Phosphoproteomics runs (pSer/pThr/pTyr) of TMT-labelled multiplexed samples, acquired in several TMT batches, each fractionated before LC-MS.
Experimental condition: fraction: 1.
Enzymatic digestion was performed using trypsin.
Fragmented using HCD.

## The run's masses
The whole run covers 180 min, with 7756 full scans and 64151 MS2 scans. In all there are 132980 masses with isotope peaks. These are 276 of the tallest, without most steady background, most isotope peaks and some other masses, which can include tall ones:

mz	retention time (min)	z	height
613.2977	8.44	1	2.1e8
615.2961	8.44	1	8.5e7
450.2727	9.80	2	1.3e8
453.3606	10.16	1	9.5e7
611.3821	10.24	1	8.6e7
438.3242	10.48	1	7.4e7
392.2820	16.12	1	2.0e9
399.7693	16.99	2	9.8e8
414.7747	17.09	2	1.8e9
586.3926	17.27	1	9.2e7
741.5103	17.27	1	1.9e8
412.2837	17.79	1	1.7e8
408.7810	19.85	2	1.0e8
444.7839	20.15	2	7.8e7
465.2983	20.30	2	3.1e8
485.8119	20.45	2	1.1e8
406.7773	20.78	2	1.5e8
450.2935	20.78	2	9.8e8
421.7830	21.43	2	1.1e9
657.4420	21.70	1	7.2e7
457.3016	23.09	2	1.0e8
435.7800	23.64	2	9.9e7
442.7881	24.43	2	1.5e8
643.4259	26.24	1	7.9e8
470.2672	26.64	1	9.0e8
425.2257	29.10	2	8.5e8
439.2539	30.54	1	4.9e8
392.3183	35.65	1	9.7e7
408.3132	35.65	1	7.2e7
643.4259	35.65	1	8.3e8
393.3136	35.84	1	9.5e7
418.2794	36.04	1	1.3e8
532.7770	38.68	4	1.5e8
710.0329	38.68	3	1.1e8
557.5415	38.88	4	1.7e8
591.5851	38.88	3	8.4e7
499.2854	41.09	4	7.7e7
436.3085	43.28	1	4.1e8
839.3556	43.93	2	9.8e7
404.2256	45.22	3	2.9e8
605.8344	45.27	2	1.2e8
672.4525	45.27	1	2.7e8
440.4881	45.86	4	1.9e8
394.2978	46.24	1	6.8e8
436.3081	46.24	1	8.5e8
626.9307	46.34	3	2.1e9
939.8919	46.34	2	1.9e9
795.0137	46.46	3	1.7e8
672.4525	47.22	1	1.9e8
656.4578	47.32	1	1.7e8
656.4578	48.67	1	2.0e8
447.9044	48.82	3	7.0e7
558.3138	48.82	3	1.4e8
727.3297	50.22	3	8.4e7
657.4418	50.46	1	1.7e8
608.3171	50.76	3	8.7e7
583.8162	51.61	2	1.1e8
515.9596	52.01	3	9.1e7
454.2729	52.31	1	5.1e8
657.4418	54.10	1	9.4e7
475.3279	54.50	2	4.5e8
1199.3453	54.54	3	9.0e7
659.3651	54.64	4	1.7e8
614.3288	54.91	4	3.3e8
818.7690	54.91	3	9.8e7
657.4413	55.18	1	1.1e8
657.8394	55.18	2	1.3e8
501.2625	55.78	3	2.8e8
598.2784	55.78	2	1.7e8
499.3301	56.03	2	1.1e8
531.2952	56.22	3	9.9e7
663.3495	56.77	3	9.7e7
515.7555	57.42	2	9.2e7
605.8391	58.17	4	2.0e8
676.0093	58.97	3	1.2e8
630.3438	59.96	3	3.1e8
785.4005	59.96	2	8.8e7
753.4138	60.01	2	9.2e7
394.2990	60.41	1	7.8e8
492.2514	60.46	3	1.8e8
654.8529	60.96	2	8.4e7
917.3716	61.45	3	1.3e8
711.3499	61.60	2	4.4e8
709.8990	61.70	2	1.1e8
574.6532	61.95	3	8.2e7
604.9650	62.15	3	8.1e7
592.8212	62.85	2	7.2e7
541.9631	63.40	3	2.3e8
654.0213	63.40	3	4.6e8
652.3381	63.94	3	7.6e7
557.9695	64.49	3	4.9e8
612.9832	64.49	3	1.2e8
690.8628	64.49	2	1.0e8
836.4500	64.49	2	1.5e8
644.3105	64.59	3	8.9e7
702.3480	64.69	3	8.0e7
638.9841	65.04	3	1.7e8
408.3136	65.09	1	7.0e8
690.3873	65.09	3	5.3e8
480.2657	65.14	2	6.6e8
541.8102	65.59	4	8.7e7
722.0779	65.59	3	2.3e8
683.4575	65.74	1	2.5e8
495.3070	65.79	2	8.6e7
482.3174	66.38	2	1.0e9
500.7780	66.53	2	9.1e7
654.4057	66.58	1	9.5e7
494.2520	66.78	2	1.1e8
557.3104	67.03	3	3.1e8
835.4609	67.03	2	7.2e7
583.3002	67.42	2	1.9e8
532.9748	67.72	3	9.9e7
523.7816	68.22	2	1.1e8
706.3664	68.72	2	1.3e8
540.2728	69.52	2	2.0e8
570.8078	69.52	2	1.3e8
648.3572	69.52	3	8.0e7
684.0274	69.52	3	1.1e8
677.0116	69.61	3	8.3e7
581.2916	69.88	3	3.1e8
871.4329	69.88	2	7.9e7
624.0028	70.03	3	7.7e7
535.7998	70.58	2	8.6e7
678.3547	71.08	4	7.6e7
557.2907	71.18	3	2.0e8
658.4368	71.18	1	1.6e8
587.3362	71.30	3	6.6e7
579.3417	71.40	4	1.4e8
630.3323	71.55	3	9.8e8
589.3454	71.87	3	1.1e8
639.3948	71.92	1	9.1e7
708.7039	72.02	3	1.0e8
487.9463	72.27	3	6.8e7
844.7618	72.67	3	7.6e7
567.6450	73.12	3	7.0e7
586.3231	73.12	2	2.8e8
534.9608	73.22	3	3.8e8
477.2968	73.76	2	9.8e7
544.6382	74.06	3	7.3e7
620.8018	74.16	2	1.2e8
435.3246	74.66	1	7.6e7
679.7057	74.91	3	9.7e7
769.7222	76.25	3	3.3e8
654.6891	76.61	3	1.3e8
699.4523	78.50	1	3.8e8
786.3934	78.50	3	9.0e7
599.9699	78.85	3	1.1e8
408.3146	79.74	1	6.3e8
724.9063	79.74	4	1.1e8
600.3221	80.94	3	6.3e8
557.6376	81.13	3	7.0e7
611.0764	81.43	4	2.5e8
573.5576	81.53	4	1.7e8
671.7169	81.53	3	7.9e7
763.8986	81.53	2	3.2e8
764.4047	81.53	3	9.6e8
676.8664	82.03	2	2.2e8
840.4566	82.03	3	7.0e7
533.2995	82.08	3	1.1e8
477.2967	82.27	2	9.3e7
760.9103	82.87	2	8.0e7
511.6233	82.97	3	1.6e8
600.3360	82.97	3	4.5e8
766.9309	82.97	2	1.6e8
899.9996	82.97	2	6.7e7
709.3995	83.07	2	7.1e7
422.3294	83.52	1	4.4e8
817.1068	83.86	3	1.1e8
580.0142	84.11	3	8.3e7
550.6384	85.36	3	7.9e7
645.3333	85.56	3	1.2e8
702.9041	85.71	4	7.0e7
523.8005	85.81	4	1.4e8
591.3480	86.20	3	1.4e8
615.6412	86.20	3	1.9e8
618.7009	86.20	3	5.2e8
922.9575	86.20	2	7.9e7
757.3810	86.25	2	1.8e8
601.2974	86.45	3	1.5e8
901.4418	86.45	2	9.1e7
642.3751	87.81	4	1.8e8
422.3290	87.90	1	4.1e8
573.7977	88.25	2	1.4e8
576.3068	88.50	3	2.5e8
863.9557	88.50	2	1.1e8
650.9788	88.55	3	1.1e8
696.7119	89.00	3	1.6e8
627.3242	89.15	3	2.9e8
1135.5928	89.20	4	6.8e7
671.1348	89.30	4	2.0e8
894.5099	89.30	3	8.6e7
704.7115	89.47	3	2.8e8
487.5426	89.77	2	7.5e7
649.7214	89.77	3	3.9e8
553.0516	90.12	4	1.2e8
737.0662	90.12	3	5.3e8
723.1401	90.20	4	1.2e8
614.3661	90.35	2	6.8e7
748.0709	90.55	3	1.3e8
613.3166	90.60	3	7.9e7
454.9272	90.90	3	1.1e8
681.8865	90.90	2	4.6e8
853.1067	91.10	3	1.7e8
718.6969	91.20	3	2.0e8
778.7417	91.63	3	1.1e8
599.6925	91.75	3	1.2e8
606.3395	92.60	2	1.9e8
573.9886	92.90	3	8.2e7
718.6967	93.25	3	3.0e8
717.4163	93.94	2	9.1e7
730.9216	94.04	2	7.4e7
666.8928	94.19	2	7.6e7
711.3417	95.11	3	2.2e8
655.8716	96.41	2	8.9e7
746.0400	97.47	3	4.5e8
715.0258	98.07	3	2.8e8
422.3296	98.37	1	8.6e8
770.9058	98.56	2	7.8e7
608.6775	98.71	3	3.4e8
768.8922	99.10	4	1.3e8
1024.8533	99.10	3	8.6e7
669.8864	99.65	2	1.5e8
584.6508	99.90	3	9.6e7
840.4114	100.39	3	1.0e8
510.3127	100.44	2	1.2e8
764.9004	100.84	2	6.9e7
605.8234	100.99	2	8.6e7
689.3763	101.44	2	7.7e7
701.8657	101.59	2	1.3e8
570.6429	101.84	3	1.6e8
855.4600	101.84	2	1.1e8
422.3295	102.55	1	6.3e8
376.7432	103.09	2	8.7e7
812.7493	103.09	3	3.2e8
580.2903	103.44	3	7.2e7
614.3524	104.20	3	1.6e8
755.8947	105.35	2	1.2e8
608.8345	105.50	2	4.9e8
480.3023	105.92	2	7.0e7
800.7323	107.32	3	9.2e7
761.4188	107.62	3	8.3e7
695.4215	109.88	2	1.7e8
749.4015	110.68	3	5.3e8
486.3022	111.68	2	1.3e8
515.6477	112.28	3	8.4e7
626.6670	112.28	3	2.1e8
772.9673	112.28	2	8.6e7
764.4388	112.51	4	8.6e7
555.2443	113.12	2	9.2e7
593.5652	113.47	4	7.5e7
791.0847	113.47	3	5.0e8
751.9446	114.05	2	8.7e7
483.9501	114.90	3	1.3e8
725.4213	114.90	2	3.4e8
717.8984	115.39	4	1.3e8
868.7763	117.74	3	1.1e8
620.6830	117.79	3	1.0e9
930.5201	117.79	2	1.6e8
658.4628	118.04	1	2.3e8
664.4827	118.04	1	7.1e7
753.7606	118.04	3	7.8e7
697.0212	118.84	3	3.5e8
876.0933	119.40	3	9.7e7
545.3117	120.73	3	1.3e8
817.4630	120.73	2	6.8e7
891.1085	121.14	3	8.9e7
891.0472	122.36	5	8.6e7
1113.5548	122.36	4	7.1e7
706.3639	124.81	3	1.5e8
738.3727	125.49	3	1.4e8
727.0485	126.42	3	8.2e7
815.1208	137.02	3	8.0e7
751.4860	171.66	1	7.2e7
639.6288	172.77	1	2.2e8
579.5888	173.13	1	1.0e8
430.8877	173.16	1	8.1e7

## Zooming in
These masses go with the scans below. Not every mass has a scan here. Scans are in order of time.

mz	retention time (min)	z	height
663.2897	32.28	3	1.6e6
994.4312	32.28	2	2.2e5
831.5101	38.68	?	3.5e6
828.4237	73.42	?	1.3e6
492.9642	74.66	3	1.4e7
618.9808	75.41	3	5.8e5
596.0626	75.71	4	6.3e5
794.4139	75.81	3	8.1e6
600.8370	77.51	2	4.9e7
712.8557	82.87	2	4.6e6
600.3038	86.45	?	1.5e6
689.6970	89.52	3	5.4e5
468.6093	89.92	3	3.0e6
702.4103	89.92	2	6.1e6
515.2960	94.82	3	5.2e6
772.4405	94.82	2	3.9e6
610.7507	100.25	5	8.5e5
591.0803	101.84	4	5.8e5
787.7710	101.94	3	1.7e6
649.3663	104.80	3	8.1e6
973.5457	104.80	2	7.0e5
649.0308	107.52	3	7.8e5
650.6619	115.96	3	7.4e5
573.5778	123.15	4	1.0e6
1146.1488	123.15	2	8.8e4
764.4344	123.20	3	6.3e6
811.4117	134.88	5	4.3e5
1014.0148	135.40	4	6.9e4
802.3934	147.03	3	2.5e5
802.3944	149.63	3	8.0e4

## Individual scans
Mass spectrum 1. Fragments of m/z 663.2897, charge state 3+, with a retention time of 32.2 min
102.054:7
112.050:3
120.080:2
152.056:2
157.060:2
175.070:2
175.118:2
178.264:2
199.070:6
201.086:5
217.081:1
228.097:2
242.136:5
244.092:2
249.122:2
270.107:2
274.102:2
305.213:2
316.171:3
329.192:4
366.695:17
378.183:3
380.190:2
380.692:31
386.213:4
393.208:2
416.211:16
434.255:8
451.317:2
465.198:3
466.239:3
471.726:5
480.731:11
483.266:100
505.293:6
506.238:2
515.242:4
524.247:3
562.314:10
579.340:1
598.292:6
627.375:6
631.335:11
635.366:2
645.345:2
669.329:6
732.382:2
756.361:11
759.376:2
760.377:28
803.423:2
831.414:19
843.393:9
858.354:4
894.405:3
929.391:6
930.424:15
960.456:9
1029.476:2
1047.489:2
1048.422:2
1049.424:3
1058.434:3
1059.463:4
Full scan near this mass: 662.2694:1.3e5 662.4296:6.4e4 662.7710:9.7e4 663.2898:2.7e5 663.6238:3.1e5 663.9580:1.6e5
Proposed sequence: [TMTpro]-EAGS[Phospho]EAESSSADPGPGR - very strong
Fragment ions: immonium E 102.054 | int SS-H2O 157.060 | int SS 175.070 | y1 175.118 | int ES-H2O 199.070 | int EA 201.086 | int ES 217.081 | y5^2 242.136 | int DPG 270.107 | int SAD 274.102 | tag ion 305.213 | y3 329.192 | y4 386.213 | b1 434.255 | y5-NH3 466.239 | y5 483.266 | b2 505.293 | b3 562.314 | y6 598.292 | b4-H3PO4 631.335 | y7 669.329 | y8 756.361 | b5-H3PO4 760.377 | b6-H3PO4 831.414 | y9 843.393 | b5 858.354 | b6 929.391 | y10 930.424 | b7-H3PO4 960.456 | b8-H3PO4 1047.489 | b7 1058.434 | y11 1059.463

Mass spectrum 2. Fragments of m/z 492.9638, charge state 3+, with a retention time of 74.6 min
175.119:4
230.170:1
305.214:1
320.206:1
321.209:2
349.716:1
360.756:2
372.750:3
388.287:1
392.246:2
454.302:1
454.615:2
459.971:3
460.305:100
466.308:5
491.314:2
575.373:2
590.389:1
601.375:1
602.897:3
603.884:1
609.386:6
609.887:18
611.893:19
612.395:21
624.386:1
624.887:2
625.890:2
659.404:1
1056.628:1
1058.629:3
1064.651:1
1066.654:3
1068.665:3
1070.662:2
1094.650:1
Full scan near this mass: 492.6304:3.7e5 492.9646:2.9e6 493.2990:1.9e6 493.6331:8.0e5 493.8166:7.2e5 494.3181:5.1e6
Proposed sequence: [TMTpro]-SVVS[Phospho]LK[TMTpro]R - moderate
Fragment ions: y1 175.119 | tag ion 305.214 | y3^2 360.756 | b1 392.246 | prec-H3PO4^3 460.305 | b2 491.314 | b6-H3PO4^2 602.897 | b4-H3PO4 659.404

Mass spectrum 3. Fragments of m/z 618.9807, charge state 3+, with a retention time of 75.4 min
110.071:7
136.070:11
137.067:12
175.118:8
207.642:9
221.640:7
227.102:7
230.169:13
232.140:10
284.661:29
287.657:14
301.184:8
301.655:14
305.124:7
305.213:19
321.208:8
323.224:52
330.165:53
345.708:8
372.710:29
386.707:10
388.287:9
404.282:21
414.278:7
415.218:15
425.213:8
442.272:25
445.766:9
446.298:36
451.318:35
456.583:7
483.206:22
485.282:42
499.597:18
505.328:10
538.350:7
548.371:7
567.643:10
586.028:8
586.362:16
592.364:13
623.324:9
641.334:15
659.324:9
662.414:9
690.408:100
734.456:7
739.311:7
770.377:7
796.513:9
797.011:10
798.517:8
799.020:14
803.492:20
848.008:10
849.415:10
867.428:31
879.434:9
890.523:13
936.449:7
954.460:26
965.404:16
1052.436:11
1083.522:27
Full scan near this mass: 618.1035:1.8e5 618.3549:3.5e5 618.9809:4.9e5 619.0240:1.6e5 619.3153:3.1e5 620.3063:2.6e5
Proposed sequence: [TMTpro]-VTNAISPESS[Phospho]PGVGR - strong or [TMTpro]-VTNAISPES[Phospho]SPGVGR - very weak
Fragment ions for the first candidate: y1 175.118 | y2 232.140 | tag ion 305.213 | b1 404.282 | y9^2 483.206 | y5 485.282 | b2 505.328 | y7-H3PO4 641.334 | a4 662.414 | b4 690.408 | y7 739.311 | y8-H3PO4 770.377 | b5 803.492 | y9-H3PO4 867.428 | b6 890.523 | y10-H3PO4 954.460 | y9 965.404 | y10 1052.436

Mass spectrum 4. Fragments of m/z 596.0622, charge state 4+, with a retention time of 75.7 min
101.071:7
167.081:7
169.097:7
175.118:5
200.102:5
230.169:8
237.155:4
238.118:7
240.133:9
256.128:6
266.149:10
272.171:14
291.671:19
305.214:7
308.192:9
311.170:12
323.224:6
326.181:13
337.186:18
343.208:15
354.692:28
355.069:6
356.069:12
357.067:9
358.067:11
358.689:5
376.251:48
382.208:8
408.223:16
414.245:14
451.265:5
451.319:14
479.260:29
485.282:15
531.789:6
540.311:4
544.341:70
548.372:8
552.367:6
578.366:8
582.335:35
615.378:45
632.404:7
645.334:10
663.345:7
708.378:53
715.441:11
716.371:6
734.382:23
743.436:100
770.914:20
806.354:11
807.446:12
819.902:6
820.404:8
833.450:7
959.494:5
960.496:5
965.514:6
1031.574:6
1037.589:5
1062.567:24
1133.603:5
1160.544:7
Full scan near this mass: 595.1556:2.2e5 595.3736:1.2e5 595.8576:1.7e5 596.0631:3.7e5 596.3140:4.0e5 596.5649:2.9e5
Proposed sequence: [TMTpro]-APAAQPPAAAAPSAVGS[Phospho]PAAAPR - very strong
Fragment ions: immonium Q 101.071 | int PA 169.097 | y1 175.118 | int AQ 200.102 | int APS-H2O 238.118 | int PAA 240.133 | int APS 256.128 | int PPA 266.149 | y2 272.171 | y6^2 291.671 | tag ion 305.214 | int PAAA 311.170 | y3-NH3 326.181 | int PPAA 337.186 | y3 343.208 | y8-H3PO4^2 354.692 | b1 376.251 | int PAAAA 382.208 | int PPAAA 408.223 | y4 414.245 | int PPAAAA 479.260 | y5 485.282 | y12-H3PO4^2 531.789 | b3 544.341 | y6 582.335 | b4 615.378 | y8-H3PO4 708.378 | a5 715.441 | b5 743.436 | y18-H3PO4^2 770.914 | y8 806.354 | y9-H3PO4 807.446 | y18^2 819.902 | y18^2 iso1 820.404 | y11-H3PO4 965.514 | y12-H3PO4 1062.567 | y13-H3PO4 1133.603 | y12 1160.544

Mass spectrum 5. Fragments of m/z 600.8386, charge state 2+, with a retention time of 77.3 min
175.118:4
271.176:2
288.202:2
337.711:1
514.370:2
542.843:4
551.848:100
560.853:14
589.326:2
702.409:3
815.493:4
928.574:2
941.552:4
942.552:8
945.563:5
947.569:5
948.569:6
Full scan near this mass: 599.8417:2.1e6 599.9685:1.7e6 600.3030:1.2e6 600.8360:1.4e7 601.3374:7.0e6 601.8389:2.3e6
Proposed sequence: [TMTpro]-SQS[Phospho]LIIR - moderate or [TMTpro]-S[Phospho]QSLLLR - very weak or [TMTpro]-SQS[Phospho]LLLR - very weak
Fragment ions for the first candidate: y1 175.118 | y2-NH3 271.176 | y2 288.202 | y4 514.370 | prec-H3PO4^2 551.848 | b3-H3PO4 589.326 | b4-H3PO4 702.409 | b5-H3PO4 815.493 | b6-H3PO4 928.574

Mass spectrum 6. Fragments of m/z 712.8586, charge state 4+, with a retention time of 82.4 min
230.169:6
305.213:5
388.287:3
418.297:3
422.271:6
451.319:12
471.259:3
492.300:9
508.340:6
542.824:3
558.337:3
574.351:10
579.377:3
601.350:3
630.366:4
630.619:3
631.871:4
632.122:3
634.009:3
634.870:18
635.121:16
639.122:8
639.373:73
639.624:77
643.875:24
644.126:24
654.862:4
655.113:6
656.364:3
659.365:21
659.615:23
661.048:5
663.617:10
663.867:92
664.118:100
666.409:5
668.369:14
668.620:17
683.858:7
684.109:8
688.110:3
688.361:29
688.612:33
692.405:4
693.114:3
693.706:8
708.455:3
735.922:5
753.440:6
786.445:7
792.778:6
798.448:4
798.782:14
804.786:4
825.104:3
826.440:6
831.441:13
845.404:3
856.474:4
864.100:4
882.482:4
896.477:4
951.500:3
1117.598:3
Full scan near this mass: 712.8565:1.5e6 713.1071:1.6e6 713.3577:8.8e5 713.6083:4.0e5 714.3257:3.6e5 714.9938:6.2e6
Proposed sequence: [TMTpro]-LSS[Phospho]LRAS[Phospho]TSK[TMTpro]S[Phospho]ESSQK[TMTpro] - very weak or [TMTpro]-LS[Phospho]SLRAS[Phospho]TSK[TMTpro]S[Phospho]ESSQK[TMTpro] - very weak or [TMTpro]-LSS[Phospho]LRAS[Phospho]TS[Phospho]K[TMTpro]SESSQK[TMTpro] - very weak or [TMTpro]-LSS[Phospho]LRAST[Phospho]SK[TMTpro]S[Phospho]ESSQK[TMTpro] - very weak
Fragment ions for the first candidate: tag ion 305.213 | b1 418.297 | b5-H3PO4^2 422.271 | y1 451.319 | b5^2 471.259 | b3-H3PO4 574.351 | y2 579.377 | y3 666.409 | prec-H3PO4^4 688.361 | prec-H3PO4^4 iso1 688.612 | y7-H3PO4^2 692.405 | y8-H3PO4^2 735.922 | y4 753.440 | y9-H3PO4^2 786.445 | y5 882.482 | y6-H3PO4 951.500

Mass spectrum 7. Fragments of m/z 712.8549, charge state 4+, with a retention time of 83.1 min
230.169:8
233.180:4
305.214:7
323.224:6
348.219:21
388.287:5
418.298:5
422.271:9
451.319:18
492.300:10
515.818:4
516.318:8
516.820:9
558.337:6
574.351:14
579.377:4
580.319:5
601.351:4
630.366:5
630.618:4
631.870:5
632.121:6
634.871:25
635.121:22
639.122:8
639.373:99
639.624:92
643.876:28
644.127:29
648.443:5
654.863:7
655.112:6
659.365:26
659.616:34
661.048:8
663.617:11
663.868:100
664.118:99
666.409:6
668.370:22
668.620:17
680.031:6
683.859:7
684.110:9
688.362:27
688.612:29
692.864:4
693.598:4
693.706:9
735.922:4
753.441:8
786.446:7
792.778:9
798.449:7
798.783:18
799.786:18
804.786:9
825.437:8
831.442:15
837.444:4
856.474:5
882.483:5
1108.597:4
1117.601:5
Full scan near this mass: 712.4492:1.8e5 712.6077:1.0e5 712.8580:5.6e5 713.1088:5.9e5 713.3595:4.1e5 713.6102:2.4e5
Proposed sequence: [TMTpro]-LSS[Phospho]LRAS[Phospho]TSK[TMTpro]S[Phospho]ESSQK[TMTpro] - very weak or [TMTpro]-LSS[Phospho]LRAS[Phospho]TS[Phospho]K[TMTpro]SESSQK[TMTpro] - very weak or [TMTpro]-LS[Phospho]SLRAS[Phospho]TSK[TMTpro]S[Phospho]ESSQK[TMTpro] - very weak or [TMTpro]-LS[Phospho]SLRAS[Phospho]TS[Phospho]K[TMTpro]SESSQK[TMTpro] - very weak
Fragment ions for the first candidate: tag ion 305.214 | b1 418.298 | b5-H3PO4^2 422.271 | y1 451.319 | b3-H3PO4 574.351 | y2 579.377 | y3 666.409 | prec-H3PO4^4 688.362 | prec-H3PO4^4 iso1 688.612 | y8-H3PO4^2 735.922 | y4 753.441 | y9-H3PO4^2 786.446 | y5 882.483

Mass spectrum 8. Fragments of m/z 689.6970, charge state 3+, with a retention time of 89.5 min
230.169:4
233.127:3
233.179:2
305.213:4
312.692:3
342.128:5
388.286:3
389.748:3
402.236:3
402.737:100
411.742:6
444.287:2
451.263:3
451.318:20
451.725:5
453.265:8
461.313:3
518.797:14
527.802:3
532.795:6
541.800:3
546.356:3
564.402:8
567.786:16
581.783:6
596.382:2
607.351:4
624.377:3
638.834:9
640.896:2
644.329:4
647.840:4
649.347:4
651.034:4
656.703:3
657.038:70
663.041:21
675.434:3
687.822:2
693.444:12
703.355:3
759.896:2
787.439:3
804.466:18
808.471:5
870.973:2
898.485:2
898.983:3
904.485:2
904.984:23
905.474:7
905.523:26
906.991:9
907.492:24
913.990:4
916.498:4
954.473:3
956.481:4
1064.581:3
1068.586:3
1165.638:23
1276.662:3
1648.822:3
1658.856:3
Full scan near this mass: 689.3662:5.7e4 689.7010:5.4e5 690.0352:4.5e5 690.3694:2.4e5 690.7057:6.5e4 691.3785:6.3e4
Proposed sequence: [TMTpro]-RYPT[Phospho]PYPDELK[TMTpro] - very strong
Fragment ions: tag ion 305.213 | b2^2 312.692 | int PDE 342.128 | b4-H3PO4^2 402.737 | b5-H3PO4^2 451.263 | y1 451.318 | b4^2 451.725 | y5^2 453.265 | b1 461.313 | b6-H3PO4^2 532.795 | y2 564.402 | b6^2 581.783 | a2 596.382 | b2-NH3 607.351 | b2 624.377 | b8-H3PO4^2 638.834 | prec-H3PO4^3 657.038 | y3-H2O 675.434 | b8^2 687.822 | y3 693.444 | b9-H3PO4^2 703.355 | b10-H3PO4^2 759.896 | b4-H3PO4 804.466 | y4 808.471 | y5 905.523 | b6-H3PO4 1064.581 | y6 1068.586 | y7 1165.638 | b8-H3PO4 1276.662

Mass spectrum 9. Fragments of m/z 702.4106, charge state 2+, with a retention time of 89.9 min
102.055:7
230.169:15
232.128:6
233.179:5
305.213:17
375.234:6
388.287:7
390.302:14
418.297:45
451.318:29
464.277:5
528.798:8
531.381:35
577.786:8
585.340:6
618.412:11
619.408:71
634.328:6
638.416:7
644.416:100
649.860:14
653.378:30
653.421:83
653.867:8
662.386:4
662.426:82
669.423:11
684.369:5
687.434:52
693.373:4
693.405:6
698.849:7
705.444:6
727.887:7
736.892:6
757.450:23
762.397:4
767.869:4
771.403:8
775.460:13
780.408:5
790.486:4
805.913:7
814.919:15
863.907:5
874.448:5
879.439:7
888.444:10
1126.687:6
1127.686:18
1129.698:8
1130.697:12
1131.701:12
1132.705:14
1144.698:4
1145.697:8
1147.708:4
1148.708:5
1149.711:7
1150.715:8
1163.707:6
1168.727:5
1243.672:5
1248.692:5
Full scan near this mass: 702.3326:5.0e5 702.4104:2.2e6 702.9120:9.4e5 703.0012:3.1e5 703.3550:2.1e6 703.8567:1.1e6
Proposed sequence: [TMTpro]-LLSS[Phospho]PAK[TMTpro] - strong
Fragment ions: tag ion 305.213 | a1 390.302 | b1 418.297 | y1 451.318 | b2 531.381 | b3 618.412 | y3 619.408 | prec-H3PO4^2 653.421 | b4-H3PO4 687.434 | prec-H2O^2 693.405 | y5-H3PO4 775.460

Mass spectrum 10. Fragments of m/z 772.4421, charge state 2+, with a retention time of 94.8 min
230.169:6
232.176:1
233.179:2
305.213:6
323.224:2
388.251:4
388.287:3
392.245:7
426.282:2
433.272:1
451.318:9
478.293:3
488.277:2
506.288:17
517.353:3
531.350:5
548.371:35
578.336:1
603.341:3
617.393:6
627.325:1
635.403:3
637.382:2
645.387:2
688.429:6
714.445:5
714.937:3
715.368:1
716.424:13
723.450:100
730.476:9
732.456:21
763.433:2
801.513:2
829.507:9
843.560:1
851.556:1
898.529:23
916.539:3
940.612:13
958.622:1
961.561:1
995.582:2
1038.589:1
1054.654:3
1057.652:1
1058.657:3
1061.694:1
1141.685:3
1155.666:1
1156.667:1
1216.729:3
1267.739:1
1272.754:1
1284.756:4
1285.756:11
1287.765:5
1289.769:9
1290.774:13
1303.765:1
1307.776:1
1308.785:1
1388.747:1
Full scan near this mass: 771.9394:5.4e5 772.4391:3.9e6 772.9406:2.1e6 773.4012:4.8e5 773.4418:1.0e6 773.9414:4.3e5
Proposed sequence: [TMTpro]-SNPLLS[Phospho]PK[TMTpro] - very strong
Fragment ions: tag ion 305.213 | b1 392.245 | y1 451.318 | a2 478.293 | b2-H2O 488.277 | b2 506.288 | y2 548.371 | b3 603.341 | y3-H3PO4 617.393 | a4 688.429 | y3 715.368 | b4 716.424 | prec-H3PO4^2 723.450 | y4-H3PO4 730.476 | prec-H2O^2 763.433 | a5 801.513 | b5 829.507 | y5-H3PO4 843.560 | b6-H3PO4 898.529 | y6-H3PO4 940.612 | b7-H3PO4 995.582 | y6 1038.589 | y7-H3PO4 1054.654

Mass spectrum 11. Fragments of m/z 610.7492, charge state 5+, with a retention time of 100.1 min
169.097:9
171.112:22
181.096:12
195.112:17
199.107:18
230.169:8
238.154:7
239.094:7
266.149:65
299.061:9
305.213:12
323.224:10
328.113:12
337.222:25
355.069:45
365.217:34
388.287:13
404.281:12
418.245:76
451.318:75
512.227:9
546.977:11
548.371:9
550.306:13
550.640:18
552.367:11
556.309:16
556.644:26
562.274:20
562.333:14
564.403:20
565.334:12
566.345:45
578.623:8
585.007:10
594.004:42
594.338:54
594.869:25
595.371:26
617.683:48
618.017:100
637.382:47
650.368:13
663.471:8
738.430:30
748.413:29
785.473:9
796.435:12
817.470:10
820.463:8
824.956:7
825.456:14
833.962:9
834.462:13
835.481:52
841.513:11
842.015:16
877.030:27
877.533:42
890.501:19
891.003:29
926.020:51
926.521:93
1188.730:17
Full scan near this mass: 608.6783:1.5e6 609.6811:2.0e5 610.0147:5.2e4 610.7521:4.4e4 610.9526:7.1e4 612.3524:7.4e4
Proposed sequence: [TMTpro]-K[TMTpro]RPES[Phospho]PPSVLAPPAVPTADK[TMTpro] - very strong
Fragment ions: int APP 266.149 | tag ion 305.213 | int PPAV 365.217 | y5^2 418.245 | y1 451.318 | b9^3 556.309 | b9^3 iso1 556.644 | int PPSVLA 565.334 | y2 566.345 | b10^3 594.004 | b10^3 iso1 594.338 | b5-H3PO4^2 594.869 | b5-H3PO4^2 iso1 595.371 | b11^3 617.683 | b11^3 iso1 618.017 | y3 637.382 | y4 738.430 | y5-H2O 817.470 | b9-H2O^2 824.956 | b9-H2O^2 iso1 825.456 | b9^2 833.962 | b9^2 iso1 834.462 | y5 835.481 | b10-H3PO4^2 841.513 | b10-H3PO4^2 iso1 842.015 | b11-H3PO4^2 877.030 | b11-H3PO4^2 iso1 877.533 | b10^2 890.501 | b10^2 iso1 891.003 | b11^2 926.020 | b11^2 iso1 926.521 | b5-H3PO4 1188.730

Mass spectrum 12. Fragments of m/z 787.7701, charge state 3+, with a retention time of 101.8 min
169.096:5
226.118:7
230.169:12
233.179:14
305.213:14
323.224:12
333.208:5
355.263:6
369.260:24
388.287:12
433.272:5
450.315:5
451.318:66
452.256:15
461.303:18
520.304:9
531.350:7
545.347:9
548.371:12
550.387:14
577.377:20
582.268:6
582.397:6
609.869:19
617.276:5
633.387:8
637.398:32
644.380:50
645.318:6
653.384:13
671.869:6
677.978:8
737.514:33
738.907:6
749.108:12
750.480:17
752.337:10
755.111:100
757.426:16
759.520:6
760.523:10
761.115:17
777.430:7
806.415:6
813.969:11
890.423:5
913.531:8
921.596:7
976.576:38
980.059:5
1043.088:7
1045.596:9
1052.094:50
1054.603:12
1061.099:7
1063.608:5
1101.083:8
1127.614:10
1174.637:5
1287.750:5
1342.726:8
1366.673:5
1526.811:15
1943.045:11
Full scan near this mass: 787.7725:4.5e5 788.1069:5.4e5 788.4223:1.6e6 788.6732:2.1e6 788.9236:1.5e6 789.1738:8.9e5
Proposed sequence: [TMTpro]-K[TMTpro]PSPAES[Phospho]PELWK[TMTpro] - very strong
Fragment ions: int PA 169.096 | tag ion 305.213 | b1^2 369.260 | y1 451.318 | b3^2 461.303 | b5^2 545.347 | b6^2 609.869 | y2 637.398 | b7-H3PO4^2 644.380 | y9-H3PO4^2 671.869 | b1 737.514 | y3 750.480 | prec-H3PO4^3 755.111 | b9-H3PO4^2 757.426 | b9^2 806.415 | b10-H3PO4^2 813.969 | b3 921.596 | y5 976.576 | y6-H3PO4 1045.596 | y7-H3PO4 1174.637 | b7-H3PO4 1287.750 | y9-H3PO4 1342.726 | y11-H3PO4 1526.811

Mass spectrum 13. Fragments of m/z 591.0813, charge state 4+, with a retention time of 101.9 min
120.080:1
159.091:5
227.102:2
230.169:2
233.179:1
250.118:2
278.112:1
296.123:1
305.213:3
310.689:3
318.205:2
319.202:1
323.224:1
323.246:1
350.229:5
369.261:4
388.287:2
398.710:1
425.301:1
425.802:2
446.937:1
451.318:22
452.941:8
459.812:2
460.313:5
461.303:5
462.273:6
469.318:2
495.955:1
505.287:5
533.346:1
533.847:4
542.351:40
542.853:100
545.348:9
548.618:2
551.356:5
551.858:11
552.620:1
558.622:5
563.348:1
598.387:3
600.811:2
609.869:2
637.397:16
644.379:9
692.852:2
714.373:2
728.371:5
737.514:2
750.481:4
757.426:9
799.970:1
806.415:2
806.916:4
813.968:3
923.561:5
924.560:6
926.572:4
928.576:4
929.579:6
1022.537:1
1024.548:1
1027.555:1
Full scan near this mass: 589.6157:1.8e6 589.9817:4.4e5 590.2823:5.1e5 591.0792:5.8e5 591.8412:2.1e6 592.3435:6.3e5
Same neutral mass as scan 12, in a different charge state and at about the same time. Recurring here: scan 12's b1^2, b3^2, b5^2, b6^2, b9^2, y1, y2 and y3.
Proposed sequence: [TMTpro]-K[TMTpro]PSPAES[Phospho]PELWK[TMTpro] - very strong
Fragment ions: immonium W 159.091 | tag ion 305.213 | y2-NH3^2 310.689 | y2^2 319.202 | b1^2 369.261 | y1 451.318 | b3^2 461.303 | b5^2 545.348 | b6^2 609.869 | y2 637.397 | b7-H3PO4^2 644.379 | b1 737.514 | y3 750.481 | b9-H3PO4^2 757.426 | b9^2 806.415 | b9^2 iso1 806.916 | b10-H3PO4^2 813.968

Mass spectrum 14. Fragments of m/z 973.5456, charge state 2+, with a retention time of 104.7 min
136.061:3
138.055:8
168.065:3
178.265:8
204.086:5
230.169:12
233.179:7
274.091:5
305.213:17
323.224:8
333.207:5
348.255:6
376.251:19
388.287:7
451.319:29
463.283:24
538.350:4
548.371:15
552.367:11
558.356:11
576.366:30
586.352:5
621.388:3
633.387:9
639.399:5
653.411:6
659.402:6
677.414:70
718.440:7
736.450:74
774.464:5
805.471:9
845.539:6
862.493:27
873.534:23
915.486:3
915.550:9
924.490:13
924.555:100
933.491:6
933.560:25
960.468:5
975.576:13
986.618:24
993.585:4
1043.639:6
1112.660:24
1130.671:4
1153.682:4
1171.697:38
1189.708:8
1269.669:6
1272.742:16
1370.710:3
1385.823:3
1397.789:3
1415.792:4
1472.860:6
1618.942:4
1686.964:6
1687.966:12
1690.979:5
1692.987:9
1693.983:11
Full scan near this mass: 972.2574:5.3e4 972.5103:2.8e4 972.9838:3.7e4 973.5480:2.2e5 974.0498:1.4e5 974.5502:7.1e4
Proposed sequence: [TMTpro]-ASITPVLGS[Phospho]PSTK[TMTpro] - very strong
Fragment ions: tag ion 305.213 | a1 348.255 | b1 376.251 | y1 451.319 | b2 463.283 | a3 548.371 | y2 552.367 | b3-H2O 558.356 | b3 576.366 | y9-H3PO4^2 586.352 | y3-H2O 621.388 | y3 639.399 | b4-H2O 659.402 | b4 677.414 | y4-H2O 718.440 | y4 736.450 | b5 774.464 | y5-H3PO4 805.471 | a6 845.539 | y6-H3PO4 862.493 | b6 873.534 | prec-H3PO4^2 924.555 | y6 960.468 | y7-H3PO4 975.576 | b7 986.618 | b8 1043.639 | b9-H3PO4 1112.660 | y9-H3PO4 1171.697 | y9 1269.669 | y10-H3PO4 1272.742 | y10 1370.710 | y11-H3PO4 1385.823 | b12-H3PO4 1397.789 | y12-H3PO4 1472.860

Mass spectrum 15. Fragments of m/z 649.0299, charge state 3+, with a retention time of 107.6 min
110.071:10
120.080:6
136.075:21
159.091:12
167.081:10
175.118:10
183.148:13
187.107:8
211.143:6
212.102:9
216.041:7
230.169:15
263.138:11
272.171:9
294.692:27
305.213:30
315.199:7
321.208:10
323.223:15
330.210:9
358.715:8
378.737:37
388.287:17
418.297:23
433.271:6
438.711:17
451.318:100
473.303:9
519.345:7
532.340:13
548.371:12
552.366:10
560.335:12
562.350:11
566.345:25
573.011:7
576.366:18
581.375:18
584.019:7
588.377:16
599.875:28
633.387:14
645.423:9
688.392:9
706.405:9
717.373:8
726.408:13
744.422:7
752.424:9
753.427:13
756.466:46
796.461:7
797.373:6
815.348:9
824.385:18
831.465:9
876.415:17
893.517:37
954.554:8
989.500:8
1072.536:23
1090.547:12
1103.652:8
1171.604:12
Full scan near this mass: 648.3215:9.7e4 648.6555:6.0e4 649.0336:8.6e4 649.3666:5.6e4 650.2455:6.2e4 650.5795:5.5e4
Proposed sequence: [TMTpro]-ITNY[Phospho]LTVPAHK[TMTpro] - very strong
Fragment ions: immonium H 110.071 | immonium Y 136.075 | immonium Y(ph) 216.041 | y2^2 294.692 | tag ion 305.213 | y3^2 330.210 | y4^2 378.737 | b1 418.297 | y1 451.318 | b2 519.345 | y2 588.377 | b3 633.387 | y4 756.466 | b4 876.415 | b5 989.500 | b6-H2O 1072.536 | b6 1090.547 | b7-H2O 1171.604

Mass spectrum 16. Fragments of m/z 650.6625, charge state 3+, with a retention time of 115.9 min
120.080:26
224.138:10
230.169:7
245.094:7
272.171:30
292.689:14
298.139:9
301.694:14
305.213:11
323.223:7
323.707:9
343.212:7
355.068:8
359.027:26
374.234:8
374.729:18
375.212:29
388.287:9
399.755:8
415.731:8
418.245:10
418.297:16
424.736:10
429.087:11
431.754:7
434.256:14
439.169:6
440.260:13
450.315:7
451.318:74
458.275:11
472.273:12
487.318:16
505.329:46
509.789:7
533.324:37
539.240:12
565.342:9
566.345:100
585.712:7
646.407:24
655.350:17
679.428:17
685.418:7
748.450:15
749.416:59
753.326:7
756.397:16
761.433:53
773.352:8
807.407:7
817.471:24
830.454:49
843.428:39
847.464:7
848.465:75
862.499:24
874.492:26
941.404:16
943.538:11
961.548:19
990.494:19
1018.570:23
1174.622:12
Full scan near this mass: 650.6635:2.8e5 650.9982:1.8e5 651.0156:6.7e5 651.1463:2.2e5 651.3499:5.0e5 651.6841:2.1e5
Proposed sequence: [TMTpro]-ISPM[Oxidation]LFSTSQVS[Phospho]PR - weak or [TMTpro]-ISPM[Oxidation]LFSTS[Phospho]QVSPR - very weak
Fragment ions for the first candidate: immonium F 120.080 | y2 272.171 | tag ion 305.213 | b1 418.297 | y3 439.169 | y4-H3PO4 440.260 | b2-H2O 487.318 | b2 505.329 | y6-H3PO4 655.350 | b4-CH4SO 685.418 | b4 749.416 | y6 753.326 | y7-H3PO4 756.397 | y8-H3PO4 843.428 | b5 862.499 | y8 941.404 | y9-H3PO4 990.494

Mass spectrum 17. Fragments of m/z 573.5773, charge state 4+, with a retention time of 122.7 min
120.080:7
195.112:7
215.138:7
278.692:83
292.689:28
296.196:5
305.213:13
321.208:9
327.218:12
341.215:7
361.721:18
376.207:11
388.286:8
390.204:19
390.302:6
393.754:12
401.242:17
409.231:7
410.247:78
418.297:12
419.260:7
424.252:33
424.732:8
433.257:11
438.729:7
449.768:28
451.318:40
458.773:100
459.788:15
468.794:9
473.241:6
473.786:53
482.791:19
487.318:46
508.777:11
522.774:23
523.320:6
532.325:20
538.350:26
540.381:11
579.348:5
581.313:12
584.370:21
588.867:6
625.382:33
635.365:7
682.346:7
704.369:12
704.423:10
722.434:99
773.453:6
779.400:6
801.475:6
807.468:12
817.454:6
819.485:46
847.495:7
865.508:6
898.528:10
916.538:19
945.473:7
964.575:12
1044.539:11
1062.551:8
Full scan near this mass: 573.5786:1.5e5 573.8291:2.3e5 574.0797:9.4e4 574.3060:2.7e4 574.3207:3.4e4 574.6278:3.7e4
Proposed sequence: [TMTpro]-IS[Phospho]PPPSVVLTPPPSSK[TMTpro] - very strong
Fragment ions: int PP 195.112 | int LT 215.138 | tag ion 305.213 | y4^2 361.721 | a1 390.302 | y5-H2O^2 401.242 | y5^2 410.247 | b1 418.297 | y6-H2O^2 449.768 | y1 451.318 | y6^2 458.773 | b2-H3PO4 487.318 | y2 538.350 | b3-H3PO4 584.370 | y3 625.382 | b3 682.346 | y4-H2O 704.423 | y4 722.434 | b4 779.400 | y5-H2O 801.475 | y5 819.485 | b6-H3PO4 865.508 | y6-H2O 898.528 | y6 916.538 | b6-H2O 945.473 | b7-H3PO4 964.575 | b7-H2O 1044.539 | b7 1062.551

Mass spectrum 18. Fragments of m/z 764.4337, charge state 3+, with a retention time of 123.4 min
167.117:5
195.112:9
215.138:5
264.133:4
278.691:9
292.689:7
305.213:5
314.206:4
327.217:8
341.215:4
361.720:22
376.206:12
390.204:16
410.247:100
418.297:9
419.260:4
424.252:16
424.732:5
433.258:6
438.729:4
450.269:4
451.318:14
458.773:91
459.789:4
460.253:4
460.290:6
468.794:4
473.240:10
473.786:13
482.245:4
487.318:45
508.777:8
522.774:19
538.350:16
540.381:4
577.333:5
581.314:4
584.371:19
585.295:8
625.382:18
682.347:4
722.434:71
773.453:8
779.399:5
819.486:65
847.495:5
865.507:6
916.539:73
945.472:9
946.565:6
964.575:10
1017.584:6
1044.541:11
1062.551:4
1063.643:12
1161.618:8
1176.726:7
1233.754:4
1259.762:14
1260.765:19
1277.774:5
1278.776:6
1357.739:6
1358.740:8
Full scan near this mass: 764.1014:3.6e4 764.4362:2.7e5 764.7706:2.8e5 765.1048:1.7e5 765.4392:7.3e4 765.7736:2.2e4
Same neutral mass as scan 17, at another charge. Shared peaks include scan 17's y2, y3, y4, y4^2, y5, y5^2, y6 and y6^2.
Proposed sequence: [TMTpro]-IS[Phospho]PPPSVVLTPPPSSK[TMTpro] - very strong
Fragment ions: int PP-CO 167.117 | int PP 195.112 | int LT 215.138 | tag ion 305.213 | int VLT 314.206 | y4^2 361.720 | y5^2 410.247 | b1 418.297 | y1 451.318 | y6^2 458.773 | b2-H3PO4 487.318 | y2 538.350 | int PPPSVV 577.333 | b3-H3PO4 584.371 | b2 585.295 | y3 625.382 | b3 682.347 | y4 722.434 | b4 779.399 | y5 819.486 | b6-H3PO4 865.507 | y6 916.539 | b6-H2O 945.472 | b7-H3PO4 964.575 | y7 1017.584 | b7-H2O 1044.541 | b7 1062.551 | b8-H3PO4 1063.643 | b8 1161.618 | b9-H3PO4 1176.726 | b10-H3PO4 1277.774 | b10-H3PO4 iso1 1278.776 | b10-H2O 1357.739 | b10-H2O iso1 1358.740

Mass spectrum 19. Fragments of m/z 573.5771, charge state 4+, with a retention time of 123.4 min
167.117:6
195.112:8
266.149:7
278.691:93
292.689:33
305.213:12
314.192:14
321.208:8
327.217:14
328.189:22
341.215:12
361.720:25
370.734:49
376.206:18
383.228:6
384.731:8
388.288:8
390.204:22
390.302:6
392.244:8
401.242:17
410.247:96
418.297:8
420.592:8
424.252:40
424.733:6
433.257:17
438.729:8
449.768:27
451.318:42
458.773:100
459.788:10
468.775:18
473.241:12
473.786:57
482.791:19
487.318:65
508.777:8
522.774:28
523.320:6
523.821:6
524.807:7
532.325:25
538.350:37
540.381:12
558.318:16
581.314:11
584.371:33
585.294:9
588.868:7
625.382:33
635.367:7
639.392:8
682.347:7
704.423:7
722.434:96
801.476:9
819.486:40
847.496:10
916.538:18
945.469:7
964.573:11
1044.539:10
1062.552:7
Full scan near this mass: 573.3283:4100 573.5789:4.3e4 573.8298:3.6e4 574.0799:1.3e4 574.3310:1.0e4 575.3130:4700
The same neutral mass as scan 18, at another charge and at about the same time. Recurring here: that scan's y2, y3, y4, y4^2, y5, y5^2, y6 and y6^2.
Proposed sequence: [TMTpro]-IS[Phospho]PPPSVVLTPPPSSK[TMTpro] - very strong
Fragment ions: int PP-CO 167.117 | int PP 195.112 | tag ion 305.213 | y4^2 361.720 | int PSVV 383.228 | a1 390.302 | y5-H2O^2 401.242 | y5^2 410.247 | b1 418.297 | y6-H2O^2 449.768 | y1 451.318 | y6^2 458.773 | b2-H3PO4 487.318 | y2 538.350 | b3-H3PO4 584.371 | b2 585.294 | y3 625.382 | b3 682.347 | y4-H2O 704.423 | y4 722.434 | y5-H2O 801.476 | y5 819.486 | y6 916.538 | b6-H2O 945.469 | b7-H3PO4 964.573 | b7-H2O 1044.539 | b7 1062.552

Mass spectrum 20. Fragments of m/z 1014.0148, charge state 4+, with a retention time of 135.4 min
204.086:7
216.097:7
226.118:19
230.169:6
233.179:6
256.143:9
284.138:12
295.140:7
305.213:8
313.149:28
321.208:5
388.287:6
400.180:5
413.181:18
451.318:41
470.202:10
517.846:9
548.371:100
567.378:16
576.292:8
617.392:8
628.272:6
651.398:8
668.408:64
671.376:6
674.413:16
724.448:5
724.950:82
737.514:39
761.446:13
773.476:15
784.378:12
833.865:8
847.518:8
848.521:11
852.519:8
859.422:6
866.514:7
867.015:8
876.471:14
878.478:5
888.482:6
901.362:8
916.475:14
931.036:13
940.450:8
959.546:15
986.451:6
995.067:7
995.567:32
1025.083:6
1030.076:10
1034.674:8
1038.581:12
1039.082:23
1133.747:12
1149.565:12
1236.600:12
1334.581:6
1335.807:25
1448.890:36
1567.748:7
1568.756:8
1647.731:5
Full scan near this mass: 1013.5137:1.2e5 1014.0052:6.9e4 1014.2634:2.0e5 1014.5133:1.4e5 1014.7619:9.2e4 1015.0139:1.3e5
Proposed sequence: [TMTpro]-K[TMTpro]PSLVSDLPWEGASPQSPSFSGSEDSGS[Phospho]PK[TMTpro] - very strong
Fragment ions: int QS 216.097 | int PQ 226.118 | int PW-CO 256.143 | int PW 284.138 | int SPQ-H2O 295.140 | tag ion 305.213 | int SPQ 313.149 | int SPQS 400.180 | int PWE 413.181 | y1 451.318 | int PWEG 470.202 | b4^2 517.846 | y2 548.371 | b5^2 567.378 | y3-H3PO4 617.392 | int PWEGAS 628.272 | b7^2 668.408 | y4-H3PO4 674.413 | b8^2 724.950 | b1 737.514 | y5-H3PO4 761.446 | b9^2 773.476 | y13-H3PO4^2 784.378 | y5 859.422 | b10^2 866.514 | b10^2 iso1 867.015 | y6-H3PO4 876.471 | b11^2 931.036 | y16-H3PO4^2 940.450 | b12^2 959.546 | b13^2 995.067 | b14-NH3^2 1030.076 | b4 1034.674 | b14^2 1038.581 | b14^2 iso1 1039.082 | b5 1133.747 | y9-H3PO4 1149.565 | y10-H3PO4 1236.600 | y10 1334.581 | b7 1335.807 | b8 1448.890 | y13-H3PO4 1567.748 | y13-H3PO4 iso1 1568.756 | y13-H2O 1647.731

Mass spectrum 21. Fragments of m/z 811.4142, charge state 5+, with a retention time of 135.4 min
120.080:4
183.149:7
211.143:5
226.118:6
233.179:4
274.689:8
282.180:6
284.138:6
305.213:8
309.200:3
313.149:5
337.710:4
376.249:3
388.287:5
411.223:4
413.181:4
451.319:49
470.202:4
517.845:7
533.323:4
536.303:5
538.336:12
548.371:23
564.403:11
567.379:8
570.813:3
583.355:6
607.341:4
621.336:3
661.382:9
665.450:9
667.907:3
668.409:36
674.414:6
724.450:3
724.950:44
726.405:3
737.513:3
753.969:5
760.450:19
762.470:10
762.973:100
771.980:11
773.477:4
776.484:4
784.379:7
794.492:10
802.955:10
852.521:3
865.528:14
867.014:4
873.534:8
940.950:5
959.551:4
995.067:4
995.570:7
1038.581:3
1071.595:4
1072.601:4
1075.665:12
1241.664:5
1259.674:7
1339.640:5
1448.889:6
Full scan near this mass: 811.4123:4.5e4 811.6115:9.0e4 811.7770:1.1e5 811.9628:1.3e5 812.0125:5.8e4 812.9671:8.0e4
Same neutral mass as scan 20, at another charge and at about the same time. Recurring here: that scan's b8, b8^2, b9^2, b12^2, b13^2, b14^2, y1 and y2.
Proposed sequence: [TMTpro]-K[TMTpro]PSLVSDLPWEGASPQSPSFSGSEDSGS[Phospho]PK[TMTpro] - strong
Fragment ions: immonium F 120.080 | y2^2 274.689 | tag ion 305.213 | y3-H3PO4^2 309.200 | int SPQ 313.149 | y4-H3PO4^2 337.710 | int PWE 413.181 | y1 451.319 | int PWEG 470.202 | b4^2 517.845 | y2 548.371 | b5^2 567.379 | b7^2 668.409 | y4-H3PO4 674.414 | b8^2 724.950 | b1 737.513 | b9^2 773.477 | y13-H3PO4^2 784.379 | b12^2 959.551 | b13^2 995.067 | b13^2 iso1 995.570 | b14^2 1038.581 | b8 1448.889

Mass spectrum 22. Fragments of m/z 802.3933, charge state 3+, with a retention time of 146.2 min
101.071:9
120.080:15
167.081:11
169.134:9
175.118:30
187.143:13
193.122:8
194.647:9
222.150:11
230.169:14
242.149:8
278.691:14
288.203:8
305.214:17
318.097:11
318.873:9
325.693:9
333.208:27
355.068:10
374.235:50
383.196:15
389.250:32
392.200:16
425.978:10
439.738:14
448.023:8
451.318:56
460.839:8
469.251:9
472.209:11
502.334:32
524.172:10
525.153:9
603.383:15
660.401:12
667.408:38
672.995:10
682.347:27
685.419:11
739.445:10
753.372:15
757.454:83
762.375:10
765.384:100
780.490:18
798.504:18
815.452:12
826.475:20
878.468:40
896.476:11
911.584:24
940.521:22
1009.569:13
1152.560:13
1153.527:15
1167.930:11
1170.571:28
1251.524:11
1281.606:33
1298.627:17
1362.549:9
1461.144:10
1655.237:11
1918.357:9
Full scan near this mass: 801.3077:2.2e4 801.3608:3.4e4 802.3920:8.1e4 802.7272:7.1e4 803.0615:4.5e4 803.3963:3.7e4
Proposed sequence: [TMTpro]-S[Phospho]PLTILQDDNS[Phospho]PGTLTLR - very strong
Fragment ions: immonium Q 101.071 | y1 175.118 | int LQ 242.149 | y2 288.203 | tag ion 305.214 | y3 389.250 | b1 472.209 | y4 502.334 | y5 603.383 | y6 660.401 | b3 682.347 | b4-H3PO4 685.419 | y7-H2O 739.445 | y7 757.454 | b4-H2O 765.384 | b5-H3PO4 798.504 | y8-H3PO4 826.475 | b5-H2O 878.468 | b5 896.476 | b6-H3PO4 911.584 | y9-H3PO4 940.521 | b6 1009.569 | y10 1153.527 | y11-H3PO4 1170.571 | y11-NH3 1251.524 | y12-H3PO4 1298.627

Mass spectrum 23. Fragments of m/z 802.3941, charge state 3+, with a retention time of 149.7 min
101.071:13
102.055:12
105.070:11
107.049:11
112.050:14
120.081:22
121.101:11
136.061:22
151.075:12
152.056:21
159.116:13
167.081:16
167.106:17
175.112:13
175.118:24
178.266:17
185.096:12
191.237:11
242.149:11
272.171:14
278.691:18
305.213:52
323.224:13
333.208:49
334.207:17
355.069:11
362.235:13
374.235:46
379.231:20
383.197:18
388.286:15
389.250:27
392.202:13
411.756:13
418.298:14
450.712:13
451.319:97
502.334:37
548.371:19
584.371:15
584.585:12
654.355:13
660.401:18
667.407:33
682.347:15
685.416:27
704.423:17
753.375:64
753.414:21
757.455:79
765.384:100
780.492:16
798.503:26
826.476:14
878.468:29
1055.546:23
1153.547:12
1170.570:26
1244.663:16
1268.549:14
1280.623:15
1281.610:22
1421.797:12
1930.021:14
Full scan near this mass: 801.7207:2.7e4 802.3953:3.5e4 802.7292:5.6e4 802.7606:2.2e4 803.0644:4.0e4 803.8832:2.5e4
The same precursor as scan 22, but 3 min later. Shared peaks include scan 22's b3, y1, y3, y4, y6 and y7.
Proposed sequence: [TMTpro]-S[Phospho]PLTILQDDNS[Phospho]PGTLTLR - very strong
Fragment ions: immonium Q 101.071 | y1 175.118 | tag ion 305.213 | y7^2 379.231 | y3 389.250 | y4 502.334 | b3-H3PO4 584.371 | a3 654.355 | y6 660.401 | b3 682.347 | b4-H3PO4 685.416 | y7 757.455 | b4-H2O 765.384 | b5-H3PO4 798.503 | y8-H3PO4 826.476 | b5-H2O 878.468 | y10-H3PO4 1055.546 | y11-H3PO4 1170.570 | y11 1268.549

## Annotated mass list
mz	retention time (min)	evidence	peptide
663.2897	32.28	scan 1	[TMTpro]-EAGS[Phospho]EAESSSADPGPGR
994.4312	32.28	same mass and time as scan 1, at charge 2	[TMTpro]-EAGS[Phospho]EAESSSADPGPGR
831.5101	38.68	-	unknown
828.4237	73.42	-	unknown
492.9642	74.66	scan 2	[TMTpro]-SVVS[Phospho]LK[TMTpro]R (uncertain)
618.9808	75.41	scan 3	[TMTpro]-VTNAISPESS[Phospho]PGVGR (site uncertain)
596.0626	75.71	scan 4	[TMTpro]-APAAQPPAAAAPSAVGS[Phospho]PAAAPR
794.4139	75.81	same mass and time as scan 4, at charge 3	[TMTpro]-APAAQPPAAAAPSAVGS[Phospho]PAAAPR
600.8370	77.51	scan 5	[TMTpro]-SQS[Phospho]LIIR (site uncertain)
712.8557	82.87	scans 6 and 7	[TMTpro]-LSS[Phospho]LRAS[Phospho]TSK[TMTpro]S[Phospho]ESSQK[TMTpro] (only a guess)
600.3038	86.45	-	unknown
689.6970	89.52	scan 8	[TMTpro]-RYPT[Phospho]PYPDELK[TMTpro]
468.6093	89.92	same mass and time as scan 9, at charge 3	[TMTpro]-LLSS[Phospho]PAK[TMTpro]
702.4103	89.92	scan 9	[TMTpro]-LLSS[Phospho]PAK[TMTpro]
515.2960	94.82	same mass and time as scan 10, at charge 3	[TMTpro]-SNPLLS[Phospho]PK[TMTpro]
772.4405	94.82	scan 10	[TMTpro]-SNPLLS[Phospho]PK[TMTpro]
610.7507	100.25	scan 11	[TMTpro]-K[TMTpro]RPES[Phospho]PPSVLAPPAVPTADK[TMTpro]
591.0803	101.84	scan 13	[TMTpro]-K[TMTpro]PSPAES[Phospho]PELWK[TMTpro]
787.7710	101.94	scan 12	[TMTpro]-K[TMTpro]PSPAES[Phospho]PELWK[TMTpro]
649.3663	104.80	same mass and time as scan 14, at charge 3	[TMTpro]-ASITPVLGS[Phospho]PSTK[TMTpro]
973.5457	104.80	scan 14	[TMTpro]-ASITPVLGS[Phospho]PSTK[TMTpro]
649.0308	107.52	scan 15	[TMTpro]-ITNY[Phospho]LTVPAHK[TMTpro]
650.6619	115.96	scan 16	[TMTpro]-ISPM[Oxidation]LFSTSQVS[Phospho]PR (uncertain)
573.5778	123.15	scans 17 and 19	[TMTpro]-IS[Phospho]PPPSVVLTPPPSSK[TMTpro]
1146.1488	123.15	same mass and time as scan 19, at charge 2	[TMTpro]-IS[Phospho]PPPSVVLTPPPSSK[TMTpro]
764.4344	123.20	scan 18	[TMTpro]-IS[Phospho]PPPSVVLTPPPSSK[TMTpro]
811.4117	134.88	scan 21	[TMTpro]-K[TMTpro]PSLVSDLPWEGASPQSPSFSGSEDSGS[Phospho]PK[TMTpro]
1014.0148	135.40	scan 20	[TMTpro]-K[TMTpro]PSLVSDLPWEGASPQSPSFSGSEDSGS[Phospho]PK[TMTpro]
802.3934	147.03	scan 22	[TMTpro]-S[Phospho]PLTILQDDNS[Phospho]PGTLTLR
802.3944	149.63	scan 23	[TMTpro]-S[Phospho]PLTILQDDNS[Phospho]PGTLTLR